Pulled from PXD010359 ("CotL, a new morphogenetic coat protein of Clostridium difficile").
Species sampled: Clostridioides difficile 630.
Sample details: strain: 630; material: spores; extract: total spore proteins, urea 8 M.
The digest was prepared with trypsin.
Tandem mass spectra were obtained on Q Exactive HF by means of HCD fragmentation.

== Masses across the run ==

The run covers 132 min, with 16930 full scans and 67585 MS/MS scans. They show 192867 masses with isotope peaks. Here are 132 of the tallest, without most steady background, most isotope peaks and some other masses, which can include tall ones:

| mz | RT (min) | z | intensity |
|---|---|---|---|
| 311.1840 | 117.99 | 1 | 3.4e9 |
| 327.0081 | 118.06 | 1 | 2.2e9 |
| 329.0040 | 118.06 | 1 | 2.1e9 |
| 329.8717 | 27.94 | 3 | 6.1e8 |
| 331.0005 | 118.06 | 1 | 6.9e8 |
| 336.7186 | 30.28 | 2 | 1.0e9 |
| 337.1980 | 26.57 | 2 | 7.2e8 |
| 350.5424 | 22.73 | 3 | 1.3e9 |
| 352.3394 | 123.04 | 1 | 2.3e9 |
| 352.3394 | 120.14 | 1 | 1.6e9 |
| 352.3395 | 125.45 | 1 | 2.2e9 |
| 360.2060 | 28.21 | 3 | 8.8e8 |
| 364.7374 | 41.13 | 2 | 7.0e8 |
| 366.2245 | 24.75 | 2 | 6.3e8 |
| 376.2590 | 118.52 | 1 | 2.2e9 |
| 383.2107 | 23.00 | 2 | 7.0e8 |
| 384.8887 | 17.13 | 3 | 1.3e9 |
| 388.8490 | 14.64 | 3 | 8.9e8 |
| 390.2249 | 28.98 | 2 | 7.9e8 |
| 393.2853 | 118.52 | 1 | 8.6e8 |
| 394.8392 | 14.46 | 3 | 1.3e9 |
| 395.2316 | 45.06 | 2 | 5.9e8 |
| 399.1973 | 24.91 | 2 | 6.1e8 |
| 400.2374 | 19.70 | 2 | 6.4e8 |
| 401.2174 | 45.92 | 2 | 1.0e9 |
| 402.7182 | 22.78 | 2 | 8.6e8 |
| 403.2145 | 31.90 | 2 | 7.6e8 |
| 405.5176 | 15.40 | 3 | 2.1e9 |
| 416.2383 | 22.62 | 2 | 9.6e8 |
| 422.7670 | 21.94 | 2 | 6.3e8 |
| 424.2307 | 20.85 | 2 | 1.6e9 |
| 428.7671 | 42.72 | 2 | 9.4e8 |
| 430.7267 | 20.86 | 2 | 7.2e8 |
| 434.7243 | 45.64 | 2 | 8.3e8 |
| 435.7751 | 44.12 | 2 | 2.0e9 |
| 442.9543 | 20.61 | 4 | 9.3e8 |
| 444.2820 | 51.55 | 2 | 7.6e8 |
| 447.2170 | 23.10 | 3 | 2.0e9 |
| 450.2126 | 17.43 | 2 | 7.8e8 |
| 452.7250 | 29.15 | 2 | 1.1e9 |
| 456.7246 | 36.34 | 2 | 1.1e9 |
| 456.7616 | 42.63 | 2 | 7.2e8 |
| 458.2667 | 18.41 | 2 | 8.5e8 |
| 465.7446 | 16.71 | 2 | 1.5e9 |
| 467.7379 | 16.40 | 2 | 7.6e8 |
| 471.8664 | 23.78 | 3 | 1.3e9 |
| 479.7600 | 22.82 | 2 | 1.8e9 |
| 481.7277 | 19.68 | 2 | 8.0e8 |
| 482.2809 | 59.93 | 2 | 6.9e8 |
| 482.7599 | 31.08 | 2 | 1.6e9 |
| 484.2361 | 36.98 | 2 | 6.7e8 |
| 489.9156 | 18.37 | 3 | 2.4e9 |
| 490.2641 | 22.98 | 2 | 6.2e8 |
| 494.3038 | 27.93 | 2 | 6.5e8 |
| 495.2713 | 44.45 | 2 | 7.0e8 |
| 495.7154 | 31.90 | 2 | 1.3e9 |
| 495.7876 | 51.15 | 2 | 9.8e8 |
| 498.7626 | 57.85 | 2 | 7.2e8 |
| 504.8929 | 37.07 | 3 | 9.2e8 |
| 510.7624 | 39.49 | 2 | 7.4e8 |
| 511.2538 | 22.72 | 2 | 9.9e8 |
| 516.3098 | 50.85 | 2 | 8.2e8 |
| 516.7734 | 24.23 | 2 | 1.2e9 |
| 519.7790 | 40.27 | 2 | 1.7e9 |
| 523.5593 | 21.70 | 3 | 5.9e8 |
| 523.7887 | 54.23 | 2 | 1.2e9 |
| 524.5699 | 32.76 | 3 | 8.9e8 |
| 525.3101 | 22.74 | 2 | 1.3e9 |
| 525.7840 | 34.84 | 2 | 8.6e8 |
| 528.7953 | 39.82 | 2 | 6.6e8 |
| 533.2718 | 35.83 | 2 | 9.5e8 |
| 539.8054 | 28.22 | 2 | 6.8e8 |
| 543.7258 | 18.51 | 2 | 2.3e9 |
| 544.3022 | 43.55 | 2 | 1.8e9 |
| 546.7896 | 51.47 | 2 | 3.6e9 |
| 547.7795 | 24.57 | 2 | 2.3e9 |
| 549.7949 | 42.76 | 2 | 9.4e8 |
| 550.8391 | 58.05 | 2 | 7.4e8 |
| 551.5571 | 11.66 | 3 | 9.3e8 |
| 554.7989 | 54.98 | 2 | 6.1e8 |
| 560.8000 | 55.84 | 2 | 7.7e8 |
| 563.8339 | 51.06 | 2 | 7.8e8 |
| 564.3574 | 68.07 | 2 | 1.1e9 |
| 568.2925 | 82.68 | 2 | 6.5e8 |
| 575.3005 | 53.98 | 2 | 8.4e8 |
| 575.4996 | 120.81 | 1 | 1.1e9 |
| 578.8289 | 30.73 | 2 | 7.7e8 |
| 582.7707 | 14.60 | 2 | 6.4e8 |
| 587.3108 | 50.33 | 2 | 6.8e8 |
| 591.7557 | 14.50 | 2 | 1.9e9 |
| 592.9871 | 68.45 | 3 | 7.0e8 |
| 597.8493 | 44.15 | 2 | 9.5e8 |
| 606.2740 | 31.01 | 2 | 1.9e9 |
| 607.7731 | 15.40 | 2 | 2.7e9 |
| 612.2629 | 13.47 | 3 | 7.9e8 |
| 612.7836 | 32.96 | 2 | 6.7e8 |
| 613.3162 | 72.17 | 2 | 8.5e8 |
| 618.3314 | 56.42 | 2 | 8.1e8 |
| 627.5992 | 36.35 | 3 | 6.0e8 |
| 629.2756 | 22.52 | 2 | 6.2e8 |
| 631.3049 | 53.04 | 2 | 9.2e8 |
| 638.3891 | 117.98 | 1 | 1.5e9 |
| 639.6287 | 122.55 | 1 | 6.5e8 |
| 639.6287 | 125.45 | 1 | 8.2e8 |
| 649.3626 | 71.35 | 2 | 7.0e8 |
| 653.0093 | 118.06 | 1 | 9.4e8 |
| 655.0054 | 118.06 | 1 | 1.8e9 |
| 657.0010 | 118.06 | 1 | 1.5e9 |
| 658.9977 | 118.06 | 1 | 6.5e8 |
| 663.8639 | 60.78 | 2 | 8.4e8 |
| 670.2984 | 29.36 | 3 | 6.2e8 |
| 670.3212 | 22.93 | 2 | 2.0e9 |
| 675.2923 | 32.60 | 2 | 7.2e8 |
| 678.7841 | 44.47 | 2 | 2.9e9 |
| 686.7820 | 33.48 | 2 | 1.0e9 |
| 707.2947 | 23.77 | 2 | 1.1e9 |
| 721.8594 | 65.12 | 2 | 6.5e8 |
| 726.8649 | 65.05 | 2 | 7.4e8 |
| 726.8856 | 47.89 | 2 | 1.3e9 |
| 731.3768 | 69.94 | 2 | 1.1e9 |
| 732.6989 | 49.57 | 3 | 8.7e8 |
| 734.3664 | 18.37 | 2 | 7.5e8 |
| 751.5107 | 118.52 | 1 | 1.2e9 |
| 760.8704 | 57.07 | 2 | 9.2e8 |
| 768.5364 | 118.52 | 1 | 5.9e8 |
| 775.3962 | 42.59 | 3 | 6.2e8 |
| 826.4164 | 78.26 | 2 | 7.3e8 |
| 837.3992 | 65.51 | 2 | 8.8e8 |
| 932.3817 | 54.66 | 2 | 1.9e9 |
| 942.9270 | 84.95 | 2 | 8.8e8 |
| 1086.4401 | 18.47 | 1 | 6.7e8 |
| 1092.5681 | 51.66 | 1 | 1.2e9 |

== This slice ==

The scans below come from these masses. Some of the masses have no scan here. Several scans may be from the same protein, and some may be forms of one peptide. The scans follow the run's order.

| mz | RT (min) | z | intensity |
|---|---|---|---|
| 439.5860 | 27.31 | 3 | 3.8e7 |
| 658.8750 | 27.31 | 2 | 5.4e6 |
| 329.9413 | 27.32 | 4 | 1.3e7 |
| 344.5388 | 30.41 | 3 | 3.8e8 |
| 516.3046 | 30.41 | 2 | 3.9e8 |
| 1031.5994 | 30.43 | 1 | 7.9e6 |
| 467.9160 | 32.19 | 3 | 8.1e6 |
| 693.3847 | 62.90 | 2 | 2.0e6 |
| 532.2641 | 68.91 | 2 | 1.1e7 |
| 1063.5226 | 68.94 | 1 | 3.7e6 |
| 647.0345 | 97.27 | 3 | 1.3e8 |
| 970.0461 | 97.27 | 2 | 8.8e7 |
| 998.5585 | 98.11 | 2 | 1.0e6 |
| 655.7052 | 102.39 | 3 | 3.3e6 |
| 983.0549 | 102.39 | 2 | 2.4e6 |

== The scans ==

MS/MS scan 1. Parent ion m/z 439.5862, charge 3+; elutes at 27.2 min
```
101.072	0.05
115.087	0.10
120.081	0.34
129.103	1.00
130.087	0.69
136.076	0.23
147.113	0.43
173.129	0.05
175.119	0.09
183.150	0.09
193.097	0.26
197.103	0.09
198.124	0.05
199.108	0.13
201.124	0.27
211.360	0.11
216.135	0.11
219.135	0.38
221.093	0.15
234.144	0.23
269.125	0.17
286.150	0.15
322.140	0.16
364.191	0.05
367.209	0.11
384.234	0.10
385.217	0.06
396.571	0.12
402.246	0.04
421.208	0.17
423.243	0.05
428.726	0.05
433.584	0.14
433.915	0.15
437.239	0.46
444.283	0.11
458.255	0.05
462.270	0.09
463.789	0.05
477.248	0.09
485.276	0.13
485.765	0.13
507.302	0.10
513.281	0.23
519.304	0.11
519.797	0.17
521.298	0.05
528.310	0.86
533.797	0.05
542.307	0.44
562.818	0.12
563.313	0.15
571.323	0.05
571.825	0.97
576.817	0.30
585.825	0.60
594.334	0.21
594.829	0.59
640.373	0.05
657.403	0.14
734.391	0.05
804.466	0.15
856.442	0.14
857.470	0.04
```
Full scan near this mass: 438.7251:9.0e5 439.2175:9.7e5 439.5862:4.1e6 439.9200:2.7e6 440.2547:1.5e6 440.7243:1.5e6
Interpreted peaks:
147.113: y1 +K
234.144: y2 +S
444.283: y4 +PL
657.403: y6 +GR
804.466: y7 +F
396.571: y10+++ +RVQ
286.150: b2 +ER
385.217: b3 +V
513.281: b4 +Q
437.239: b7++ +FGR
485.765: b8++ +P
542.307: b9++ +L
585.825: b10++ +S
129.103: y1-H2O
130.087: y1-NH3
216.135: y2-H2O
640.373: y6-NH3
458.255: y8-NH3++
507.302: y9-H2O++
269.125: b2-NH3
367.209: b3-H2O
856.442: b7-NH3
428.726: b7-NH3++
477.248: b8-NH3++
533.797: b9-NH3++
576.817: b10-H2O++
433.584: parent-H2O+++
433.915: parent-NH3+++
173.129: int LS-CO
201.124: int LS
384.234: int RVQ
101.072: imm(Q)
120.081: imm(F)
Shortlist:
1) ERVQFGRPLSK - very high

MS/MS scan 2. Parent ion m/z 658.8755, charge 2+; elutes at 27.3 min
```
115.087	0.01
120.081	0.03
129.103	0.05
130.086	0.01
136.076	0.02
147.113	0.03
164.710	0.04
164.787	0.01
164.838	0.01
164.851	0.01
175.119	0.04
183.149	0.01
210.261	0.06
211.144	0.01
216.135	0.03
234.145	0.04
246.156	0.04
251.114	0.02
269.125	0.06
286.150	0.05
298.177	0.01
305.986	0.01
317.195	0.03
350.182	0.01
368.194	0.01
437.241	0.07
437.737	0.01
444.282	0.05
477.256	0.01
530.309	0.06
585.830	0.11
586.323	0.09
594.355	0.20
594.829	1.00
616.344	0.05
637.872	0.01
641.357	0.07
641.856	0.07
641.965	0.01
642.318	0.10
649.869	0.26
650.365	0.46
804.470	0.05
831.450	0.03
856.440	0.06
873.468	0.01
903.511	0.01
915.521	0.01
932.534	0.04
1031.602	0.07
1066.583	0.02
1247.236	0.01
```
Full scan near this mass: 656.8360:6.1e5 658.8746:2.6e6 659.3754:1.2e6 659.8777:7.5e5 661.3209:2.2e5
The same neutral mass as scan 1, at another charge and at about the same time. Shared peaks include that scan's b2, b7++, b10++, y1, y2, y4 and y7.
Interpreted peaks:
147.113: y1 +K
234.145: y2 +S
444.282: y4 +PL
804.470: y7 +FGR
932.534: y8 +Q
1031.602: y9 +V
594.355: y10++ +R
286.150: b2 +ER
873.468: b7
437.241: b7++
585.830: b10++ +PLS
129.103: y1-H2O
130.086: y1-NH3
216.135: y2-H2O
269.125: b2-NH3
368.194: b3-NH3
350.182: b6-H2O++
856.440: b7-NH3
477.256: b8-NH3++
1066.583: b9-NH3
649.869: parent-H2O++
650.365: parent-NH3++
183.149: int PL-CO
211.144: int PL
298.177: int PLS
120.081: imm(F)
Shortlist:
1) ERVQFGRPLSK - very high

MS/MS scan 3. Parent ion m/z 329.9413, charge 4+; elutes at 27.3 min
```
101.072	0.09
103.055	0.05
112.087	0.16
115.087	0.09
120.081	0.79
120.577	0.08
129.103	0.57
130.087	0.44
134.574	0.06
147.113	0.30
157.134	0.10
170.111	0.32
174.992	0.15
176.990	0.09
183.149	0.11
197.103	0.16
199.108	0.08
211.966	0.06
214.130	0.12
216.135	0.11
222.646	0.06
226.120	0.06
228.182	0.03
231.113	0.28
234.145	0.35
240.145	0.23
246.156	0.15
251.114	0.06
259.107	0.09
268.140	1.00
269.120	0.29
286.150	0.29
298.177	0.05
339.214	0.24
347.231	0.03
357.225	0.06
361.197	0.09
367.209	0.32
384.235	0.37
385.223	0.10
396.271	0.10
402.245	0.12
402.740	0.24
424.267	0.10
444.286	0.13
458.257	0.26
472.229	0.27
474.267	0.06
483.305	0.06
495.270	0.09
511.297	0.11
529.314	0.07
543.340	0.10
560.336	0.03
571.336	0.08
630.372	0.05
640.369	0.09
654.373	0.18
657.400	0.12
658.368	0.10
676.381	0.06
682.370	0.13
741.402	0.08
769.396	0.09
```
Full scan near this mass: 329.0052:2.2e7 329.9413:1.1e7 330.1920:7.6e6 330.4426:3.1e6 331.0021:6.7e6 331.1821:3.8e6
The same neutral mass as scan 2, at another charge and at about the same time. The peaks in common include scan 2's b2, y1, y2 and y4.
Interpreted peaks:
147.113: y1 +K
234.145: y2 +S
347.231: y3 +L
444.286: y4 +P
222.646: y4++
657.400: y6 +GR
402.740: y7++ +F
286.150: b2 +ER
385.223: b3 +V
129.103: y1-H2O
130.087: y1-NH3
216.135: y2-H2O
214.130: y4-NH3++
640.369: y6-NH3
458.257: y8-NH3++
268.140: b2-H2O
269.120: b2-NH3
134.574: b2-H2O++
367.209: b3-H2O
495.270: b4-H2O
357.225: a3
298.177: int PLS
361.197: int FGR
384.235: int RVQ
424.267: int GRPL
101.072: imm(Q)
112.087: imm(R-NH3)
120.081: imm(F)
Shortlist:
1) ERVQFGRPLSK - very high

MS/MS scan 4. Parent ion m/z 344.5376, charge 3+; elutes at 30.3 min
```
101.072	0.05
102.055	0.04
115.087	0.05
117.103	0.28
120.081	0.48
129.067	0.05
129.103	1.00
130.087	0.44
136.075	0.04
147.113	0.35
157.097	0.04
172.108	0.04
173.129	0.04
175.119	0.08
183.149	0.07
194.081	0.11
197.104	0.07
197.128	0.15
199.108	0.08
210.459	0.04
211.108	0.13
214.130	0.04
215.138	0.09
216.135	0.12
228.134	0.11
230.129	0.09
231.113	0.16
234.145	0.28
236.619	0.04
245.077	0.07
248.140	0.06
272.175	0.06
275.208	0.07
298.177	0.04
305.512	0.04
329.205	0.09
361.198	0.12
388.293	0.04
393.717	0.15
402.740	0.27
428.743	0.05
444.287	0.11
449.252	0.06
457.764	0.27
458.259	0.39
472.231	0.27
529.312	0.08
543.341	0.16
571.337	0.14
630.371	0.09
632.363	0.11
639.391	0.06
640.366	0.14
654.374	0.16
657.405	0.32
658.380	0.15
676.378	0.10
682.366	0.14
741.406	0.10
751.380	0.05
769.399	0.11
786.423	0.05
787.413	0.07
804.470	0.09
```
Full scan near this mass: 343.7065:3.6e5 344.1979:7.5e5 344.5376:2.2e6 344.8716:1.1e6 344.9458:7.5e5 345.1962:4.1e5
Relative to scan 3, the neutral mass is about 285.15 Da lighter. Shared peaks include that scan's y1, y2, y4, y6 and y7++.
Interpreted peaks:
147.113: y1 +K
234.145: y2 +S
444.287: y4 +PL
657.405: y6 +GR
329.205: y6++
804.470: y7 +F
402.740: y7++
228.134: b2 +VQ
129.103: y1-H2O
130.087: y1-NH3
216.135: y2-H2O
214.130: y4-NH3++
639.391: y6-H2O
457.764: y8-H2O++
458.259: y8-NH3++
211.108: b2-NH3
298.177: int PLS
361.198: int FGR
101.072: imm(Q)
120.081: imm(F)
Shortlist:
1) VQFGRPLSK - very high

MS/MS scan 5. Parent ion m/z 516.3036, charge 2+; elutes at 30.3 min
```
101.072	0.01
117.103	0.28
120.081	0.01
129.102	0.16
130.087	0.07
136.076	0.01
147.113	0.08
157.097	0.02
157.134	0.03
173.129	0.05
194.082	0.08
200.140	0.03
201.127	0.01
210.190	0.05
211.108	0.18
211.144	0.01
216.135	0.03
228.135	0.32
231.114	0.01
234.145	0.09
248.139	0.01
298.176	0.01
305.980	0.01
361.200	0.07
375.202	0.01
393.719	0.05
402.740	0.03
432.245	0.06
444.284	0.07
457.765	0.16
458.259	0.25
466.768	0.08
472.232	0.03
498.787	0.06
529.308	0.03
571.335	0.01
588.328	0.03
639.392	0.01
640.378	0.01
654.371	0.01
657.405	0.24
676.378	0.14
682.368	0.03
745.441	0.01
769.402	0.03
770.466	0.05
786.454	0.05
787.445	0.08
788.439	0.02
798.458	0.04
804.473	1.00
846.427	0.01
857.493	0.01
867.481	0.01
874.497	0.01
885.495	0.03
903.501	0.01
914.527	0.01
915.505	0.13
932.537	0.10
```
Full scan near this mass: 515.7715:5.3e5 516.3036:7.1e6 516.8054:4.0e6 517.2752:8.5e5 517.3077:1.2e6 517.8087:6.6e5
Same neutral mass as scan 4, in a different charge state and at about the same time. Recurring here: scan 4's b2, y1, y2, y4, y6, y7 and y7++.
Interpreted peaks:
147.113: y1 +K
234.145: y2 +S
444.284: y4 +PL
657.405: y6 +GR
804.473: y7 +F
402.740: y7++
932.537: y8 +Q
466.768: y8++
228.135: b2 +VQ
375.202: b3 +F
588.328: b5 +GR
798.458: b7 +PL
885.495: b8 +S
129.102: y1-H2O
130.087: y1-NH3
216.135: y2-H2O
639.392: y6-H2O
640.378: y6-NH3
787.445: y7-NH3
914.527: y8-H2O
915.505: y8-NH3
457.765: y8-H2O++
458.259: y8-NH3++
211.108: b2-NH3
867.481: b8-H2O
200.140: a2
770.466: a7
211.144: int PL
298.176: int PLS
361.200: int FGR
101.072: imm(Q)
120.081: imm(F)
Shortlist:
1) VQFGRPLSK - very high

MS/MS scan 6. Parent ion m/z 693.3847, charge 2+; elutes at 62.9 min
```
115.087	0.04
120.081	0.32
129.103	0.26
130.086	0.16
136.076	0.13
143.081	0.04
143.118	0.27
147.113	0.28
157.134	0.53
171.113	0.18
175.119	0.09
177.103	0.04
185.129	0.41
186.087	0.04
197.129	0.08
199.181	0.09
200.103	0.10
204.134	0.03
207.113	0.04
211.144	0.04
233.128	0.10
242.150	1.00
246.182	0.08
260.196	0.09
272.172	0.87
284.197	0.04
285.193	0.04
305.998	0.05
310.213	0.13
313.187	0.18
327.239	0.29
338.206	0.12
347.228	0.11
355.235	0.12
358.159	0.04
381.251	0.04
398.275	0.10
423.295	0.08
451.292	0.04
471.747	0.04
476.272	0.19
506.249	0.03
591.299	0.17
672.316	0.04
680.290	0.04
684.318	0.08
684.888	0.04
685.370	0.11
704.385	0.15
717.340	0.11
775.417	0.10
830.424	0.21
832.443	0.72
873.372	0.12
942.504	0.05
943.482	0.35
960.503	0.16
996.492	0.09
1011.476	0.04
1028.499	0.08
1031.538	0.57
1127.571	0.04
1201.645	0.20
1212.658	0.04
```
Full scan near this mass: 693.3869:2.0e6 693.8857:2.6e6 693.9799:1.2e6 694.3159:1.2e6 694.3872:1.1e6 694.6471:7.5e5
Interpreted peaks:
147.113: y1 +K
246.182: y2 +V
347.228: y3 +T
476.272: y4 +E
591.299: y5 +D
704.385: y6 +L
775.417: y7 +A
832.443: y8 +G
960.503: y9 +Q
1031.538: y10 +A
1201.645: y12 +GL
185.129: b2 +AL
242.150: b3 +G
355.235: b4 +L
129.103: y1-H2O
130.086: y1-NH3
943.482: y9-NH3
471.747: y9-H2O++
157.134: a2
327.239: a4
143.118: int LG-CO
171.113: int LG
186.087: int QG
200.103: int AQ
284.197: int LGL
313.187: int LAQ
358.159: int LDE
Shortlist:
1) ALGLAQGALDETVK - very high

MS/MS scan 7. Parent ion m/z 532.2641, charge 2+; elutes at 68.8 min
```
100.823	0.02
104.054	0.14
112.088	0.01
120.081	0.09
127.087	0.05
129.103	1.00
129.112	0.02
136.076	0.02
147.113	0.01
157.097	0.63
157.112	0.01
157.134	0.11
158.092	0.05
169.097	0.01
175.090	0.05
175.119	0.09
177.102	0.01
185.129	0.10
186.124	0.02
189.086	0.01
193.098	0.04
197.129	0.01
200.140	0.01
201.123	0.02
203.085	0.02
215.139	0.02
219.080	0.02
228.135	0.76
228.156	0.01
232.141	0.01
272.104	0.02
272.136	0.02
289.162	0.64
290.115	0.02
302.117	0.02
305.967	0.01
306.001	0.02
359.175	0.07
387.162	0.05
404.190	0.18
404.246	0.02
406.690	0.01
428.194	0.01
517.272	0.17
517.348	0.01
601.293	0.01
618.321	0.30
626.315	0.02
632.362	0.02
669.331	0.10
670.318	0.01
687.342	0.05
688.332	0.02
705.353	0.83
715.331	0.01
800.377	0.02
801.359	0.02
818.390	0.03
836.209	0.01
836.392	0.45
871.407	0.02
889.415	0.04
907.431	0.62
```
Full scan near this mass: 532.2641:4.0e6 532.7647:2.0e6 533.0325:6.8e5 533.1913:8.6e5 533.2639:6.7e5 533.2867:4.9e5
Interpreted peaks:
175.119: y1 +R
232.141: y2 +G
289.162: y3 +G
404.190: y4 +D
517.272: y5 +L
618.321: y6 +T
705.353: y7 +S
836.392: y8 +M
907.431: y9 +A
157.097: b1 +(+43.01)-I
228.135: b2 +A
359.175: b3 +M
889.415: b9
158.092: y1-NH3
272.136: y3-NH3
387.162: y4-NH3
601.293: y6-NH3
687.342: y7-H2O
688.332: y7-NH3
818.390: y8-H2O
428.194: b4-H2O
871.407: b9-H2O
129.103: a1
200.140: a2
175.090: int AM-CO
189.086: int ST
197.129: int TL-H2O
203.085: int AM
215.139: int TL
219.080: int MS
272.104: int AMS-H2O
290.115: int AMS
104.054: imm(M)
112.088: imm(R-NH3)
129.112: imm(R)
Shortlist:
1) (+43.01)-IAMSTLDGGR - high

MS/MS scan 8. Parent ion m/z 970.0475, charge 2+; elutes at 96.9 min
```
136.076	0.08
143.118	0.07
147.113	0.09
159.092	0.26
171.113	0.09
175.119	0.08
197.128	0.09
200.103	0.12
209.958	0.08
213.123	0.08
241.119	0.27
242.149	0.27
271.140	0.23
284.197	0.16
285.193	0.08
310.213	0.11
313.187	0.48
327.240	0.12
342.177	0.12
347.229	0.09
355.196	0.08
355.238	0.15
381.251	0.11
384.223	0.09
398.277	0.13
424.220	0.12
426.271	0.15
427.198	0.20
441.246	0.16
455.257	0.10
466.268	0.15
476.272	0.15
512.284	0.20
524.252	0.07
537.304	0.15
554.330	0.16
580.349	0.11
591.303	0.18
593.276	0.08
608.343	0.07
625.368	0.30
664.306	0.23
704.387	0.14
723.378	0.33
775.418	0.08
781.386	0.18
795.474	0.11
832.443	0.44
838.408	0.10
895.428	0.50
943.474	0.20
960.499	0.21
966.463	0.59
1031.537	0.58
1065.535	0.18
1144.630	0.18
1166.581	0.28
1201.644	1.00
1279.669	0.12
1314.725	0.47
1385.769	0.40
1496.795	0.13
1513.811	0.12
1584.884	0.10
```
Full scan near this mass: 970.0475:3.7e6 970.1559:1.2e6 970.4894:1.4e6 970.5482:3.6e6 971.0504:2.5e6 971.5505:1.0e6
Compared with scan 6, this peptide measures about 553.33 Da heavier. Recurring here: scan 6's y4, y5, y6, y7, y8, y9, y10 and y12. Moved by the same mass: scan 6's b3 to 795.474 (b9 here).
Interpreted peaks:
147.113: y1 +K
347.229: y3 +TV
476.272: y4 +E
591.303: y5 +D
704.387: y6 +L
775.418: y7 +A
832.443: y8 +G
960.499: y9 +Q
1031.537: y10 +A
1144.630: y11 +L
1201.644: y12 +G
1314.725: y13 +L
1385.769: y14 +A
1513.811: y15 +Q
171.113: b2 +IG
284.197: b3 +I
355.238: b4 +A
426.271: b5 +A
554.330: b6 +Q
625.368: b7 +A
795.474: b9 +LG
943.474: y9-NH3
1496.795: y15-NH3
537.304: b6-NH3
608.343: b7-NH3
143.118: a2
327.240: a4
398.277: a5
200.103: int AQ
242.149: int GIA
271.140: int AAQ
313.187: int QAL
342.177: int AAQA
384.223: int IAAQ
Shortlist:
1) IGIAAQALGLAQGALDETVK - very high

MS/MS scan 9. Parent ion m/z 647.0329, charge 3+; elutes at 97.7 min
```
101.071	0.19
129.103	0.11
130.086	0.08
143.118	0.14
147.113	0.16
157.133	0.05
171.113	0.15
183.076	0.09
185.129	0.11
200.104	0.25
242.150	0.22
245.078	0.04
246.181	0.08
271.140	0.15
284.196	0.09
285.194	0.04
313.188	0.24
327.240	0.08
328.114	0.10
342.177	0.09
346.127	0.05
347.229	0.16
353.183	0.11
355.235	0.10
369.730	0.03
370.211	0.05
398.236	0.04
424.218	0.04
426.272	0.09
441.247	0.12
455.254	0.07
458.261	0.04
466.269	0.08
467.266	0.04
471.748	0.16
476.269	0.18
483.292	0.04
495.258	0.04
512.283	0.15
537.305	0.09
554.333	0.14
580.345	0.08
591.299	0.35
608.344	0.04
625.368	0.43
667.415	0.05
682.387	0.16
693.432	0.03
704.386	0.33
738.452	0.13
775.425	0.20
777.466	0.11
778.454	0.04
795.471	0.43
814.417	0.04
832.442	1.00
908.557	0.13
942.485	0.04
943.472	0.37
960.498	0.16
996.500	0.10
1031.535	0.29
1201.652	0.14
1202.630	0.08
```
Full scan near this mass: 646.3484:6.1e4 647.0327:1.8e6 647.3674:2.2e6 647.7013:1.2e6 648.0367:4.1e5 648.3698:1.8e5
The same neutral mass as scan 8, in a different charge state. The peaks in common include scan 8's y4, y5, y6, y7, y8, y9, y10 and y12.
Interpreted peaks:
147.113: y1 +K
246.181: y2 +V
347.229: y3 +T
476.269: y4 +E
591.299: y5 +D
704.386: y6 +L
775.425: y7 +A
832.442: y8 +G
960.498: y9 +Q
1031.535: y10 +A
1201.652: y12 +GL
171.113: b2 +IG
284.196: b3 +I
355.235: b4 +A
426.272: b5 +A
554.333: b6 +Q
625.368: b7 +A
738.452: b8 +L
795.471: b9 +G
908.557: b10 +L
129.103: y1-H2O
130.086: y1-NH3
458.261: y4-H2O
942.485: y9-H2O
943.472: y9-NH3
471.748: y9-H2O++
537.305: b6-NH3
608.344: b7-NH3
777.466: b9-H2O
778.454: b9-NH3
143.118: a2
327.240: a4
157.133: int IA-CO
185.129: int IA
200.104: int AQ
242.150: int GIA
245.078: int DE
271.140: int AAQ
313.188: int QAL
328.114: int DET-H2O
342.177: int AAQA
346.127: int DET
370.211: int QALG
101.071: imm(Q)
Shortlist:
1) IGIAAQALGLAQGALDETVK - very high

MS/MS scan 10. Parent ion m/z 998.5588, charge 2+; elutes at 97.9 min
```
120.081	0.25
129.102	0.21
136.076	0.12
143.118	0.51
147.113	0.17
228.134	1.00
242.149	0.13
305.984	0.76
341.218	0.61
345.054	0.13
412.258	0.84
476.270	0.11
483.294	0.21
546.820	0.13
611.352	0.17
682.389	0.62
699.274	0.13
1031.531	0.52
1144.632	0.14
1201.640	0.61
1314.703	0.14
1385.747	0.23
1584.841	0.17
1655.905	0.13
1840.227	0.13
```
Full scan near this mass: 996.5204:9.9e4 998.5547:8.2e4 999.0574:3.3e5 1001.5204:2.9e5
Compared with scan 8, the neutral mass is about 57.02 Da heavier. Shared peaks include scan 8's y1, y4, y10, y11, y12, y13 and y14. Shifted by that mass: scan 8's b2 to 228.134, b3 to 341.218, b4 to 412.258, b5 to 483.294, b6 to 611.352.
Interpreted peaks:
147.113: y1 +K
476.270: y4 +ETV
1031.531: y10
1144.632: y11 +L
1201.640: y12 +G
1314.703: y13 +L
1385.747: y14 +A
1584.841: y16 +AQ
1655.905: y17 +A
228.134: b2 +(+57.02)-IG
341.218: b3 +I
412.258: b4 +A
483.294: b5 +A
611.352: b6 +Q
682.389: b7 +A
129.102: y1-H2O
143.118: a1
242.149: int GIA
Shortlist:
1) (+57.02)-IGIAAQALGLAQGALDETVK - moderate

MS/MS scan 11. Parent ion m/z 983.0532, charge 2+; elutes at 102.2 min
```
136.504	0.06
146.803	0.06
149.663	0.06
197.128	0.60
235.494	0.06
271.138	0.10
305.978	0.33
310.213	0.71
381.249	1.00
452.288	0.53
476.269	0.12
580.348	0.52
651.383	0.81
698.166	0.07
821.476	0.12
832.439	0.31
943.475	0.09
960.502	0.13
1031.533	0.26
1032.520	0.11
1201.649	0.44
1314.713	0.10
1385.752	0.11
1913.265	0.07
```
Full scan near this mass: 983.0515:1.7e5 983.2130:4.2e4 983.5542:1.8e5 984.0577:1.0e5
Against scan 8, this peptide measures about 26.01 Da heavier. The peaks in common include scan 8's y4, y8, y9, y10, y12, y13 and y14. Shifted by that mass: that scan's b2 to 197.128, b3 to 310.213, b4 to 381.249, b5 to 452.288, b6 to 580.348.
Interpreted peaks:
476.269: y4
832.439: y8
960.502: y9 +Q
1031.533: y10 +A
1201.649: y12 +GL
1314.713: y13 +L
1385.752: y14 +A
197.128: b2 +(+26.02)-IG
310.213: b3 +I
381.249: b4 +A
452.288: b5 +A
580.348: b6 +Q
651.383: b7 +A
821.476: b9 +LG
943.475: y9-NH3
271.138: int AAQ
Shortlist:
1) (+26.02)-IGIAAQALGLAQGALDETVK - high

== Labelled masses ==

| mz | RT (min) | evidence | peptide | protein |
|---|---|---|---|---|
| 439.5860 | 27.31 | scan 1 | ERVQFGRPLSK | bcd2 |
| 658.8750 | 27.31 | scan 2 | ERVQFGRPLSK | bcd2 |
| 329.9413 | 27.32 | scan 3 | ERVQFGRPLSK | bcd2 |
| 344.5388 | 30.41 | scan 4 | VQFGRPLSK | bcd2 |
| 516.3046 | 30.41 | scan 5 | VQFGRPLSK | bcd2 |
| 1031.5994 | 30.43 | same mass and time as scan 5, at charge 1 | VQFGRPLSK | bcd2 |
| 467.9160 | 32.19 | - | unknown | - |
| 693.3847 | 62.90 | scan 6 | ALGLAQGALDETVK | bcd2 |
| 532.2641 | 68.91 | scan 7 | (+43.01)-IAMSTLDGGR | bcd2 |
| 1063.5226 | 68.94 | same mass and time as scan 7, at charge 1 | (+43.01)-IAMSTLDGGR | bcd2 |
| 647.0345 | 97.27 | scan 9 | IGIAAQALGLAQGALDETVK | bcd2 |
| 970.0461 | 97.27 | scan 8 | IGIAAQALGLAQGALDETVK | bcd2 |
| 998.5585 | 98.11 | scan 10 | (+57.02)-IGIAAQALGLAQGALDETVK (uncertain) | bcd2, if the peptide is right |
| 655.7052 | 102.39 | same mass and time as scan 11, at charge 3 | (+26.02)-IGIAAQALGLAQGALDETVK | bcd2 |
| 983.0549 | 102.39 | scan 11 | (+26.02)-IGIAAQALGLAQGALDETVK | bcd2 |

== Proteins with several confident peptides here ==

- Scans 1, 2, 3, 4, 5, 6, 7, 8, 9 and 11: 5 peptides of Butyryl-CoA dehydrogenase (bcd2, Q18AQ1). These scans cover residues 233-262 and 266-276 of its 378 residues. Scan 10 may belong here too.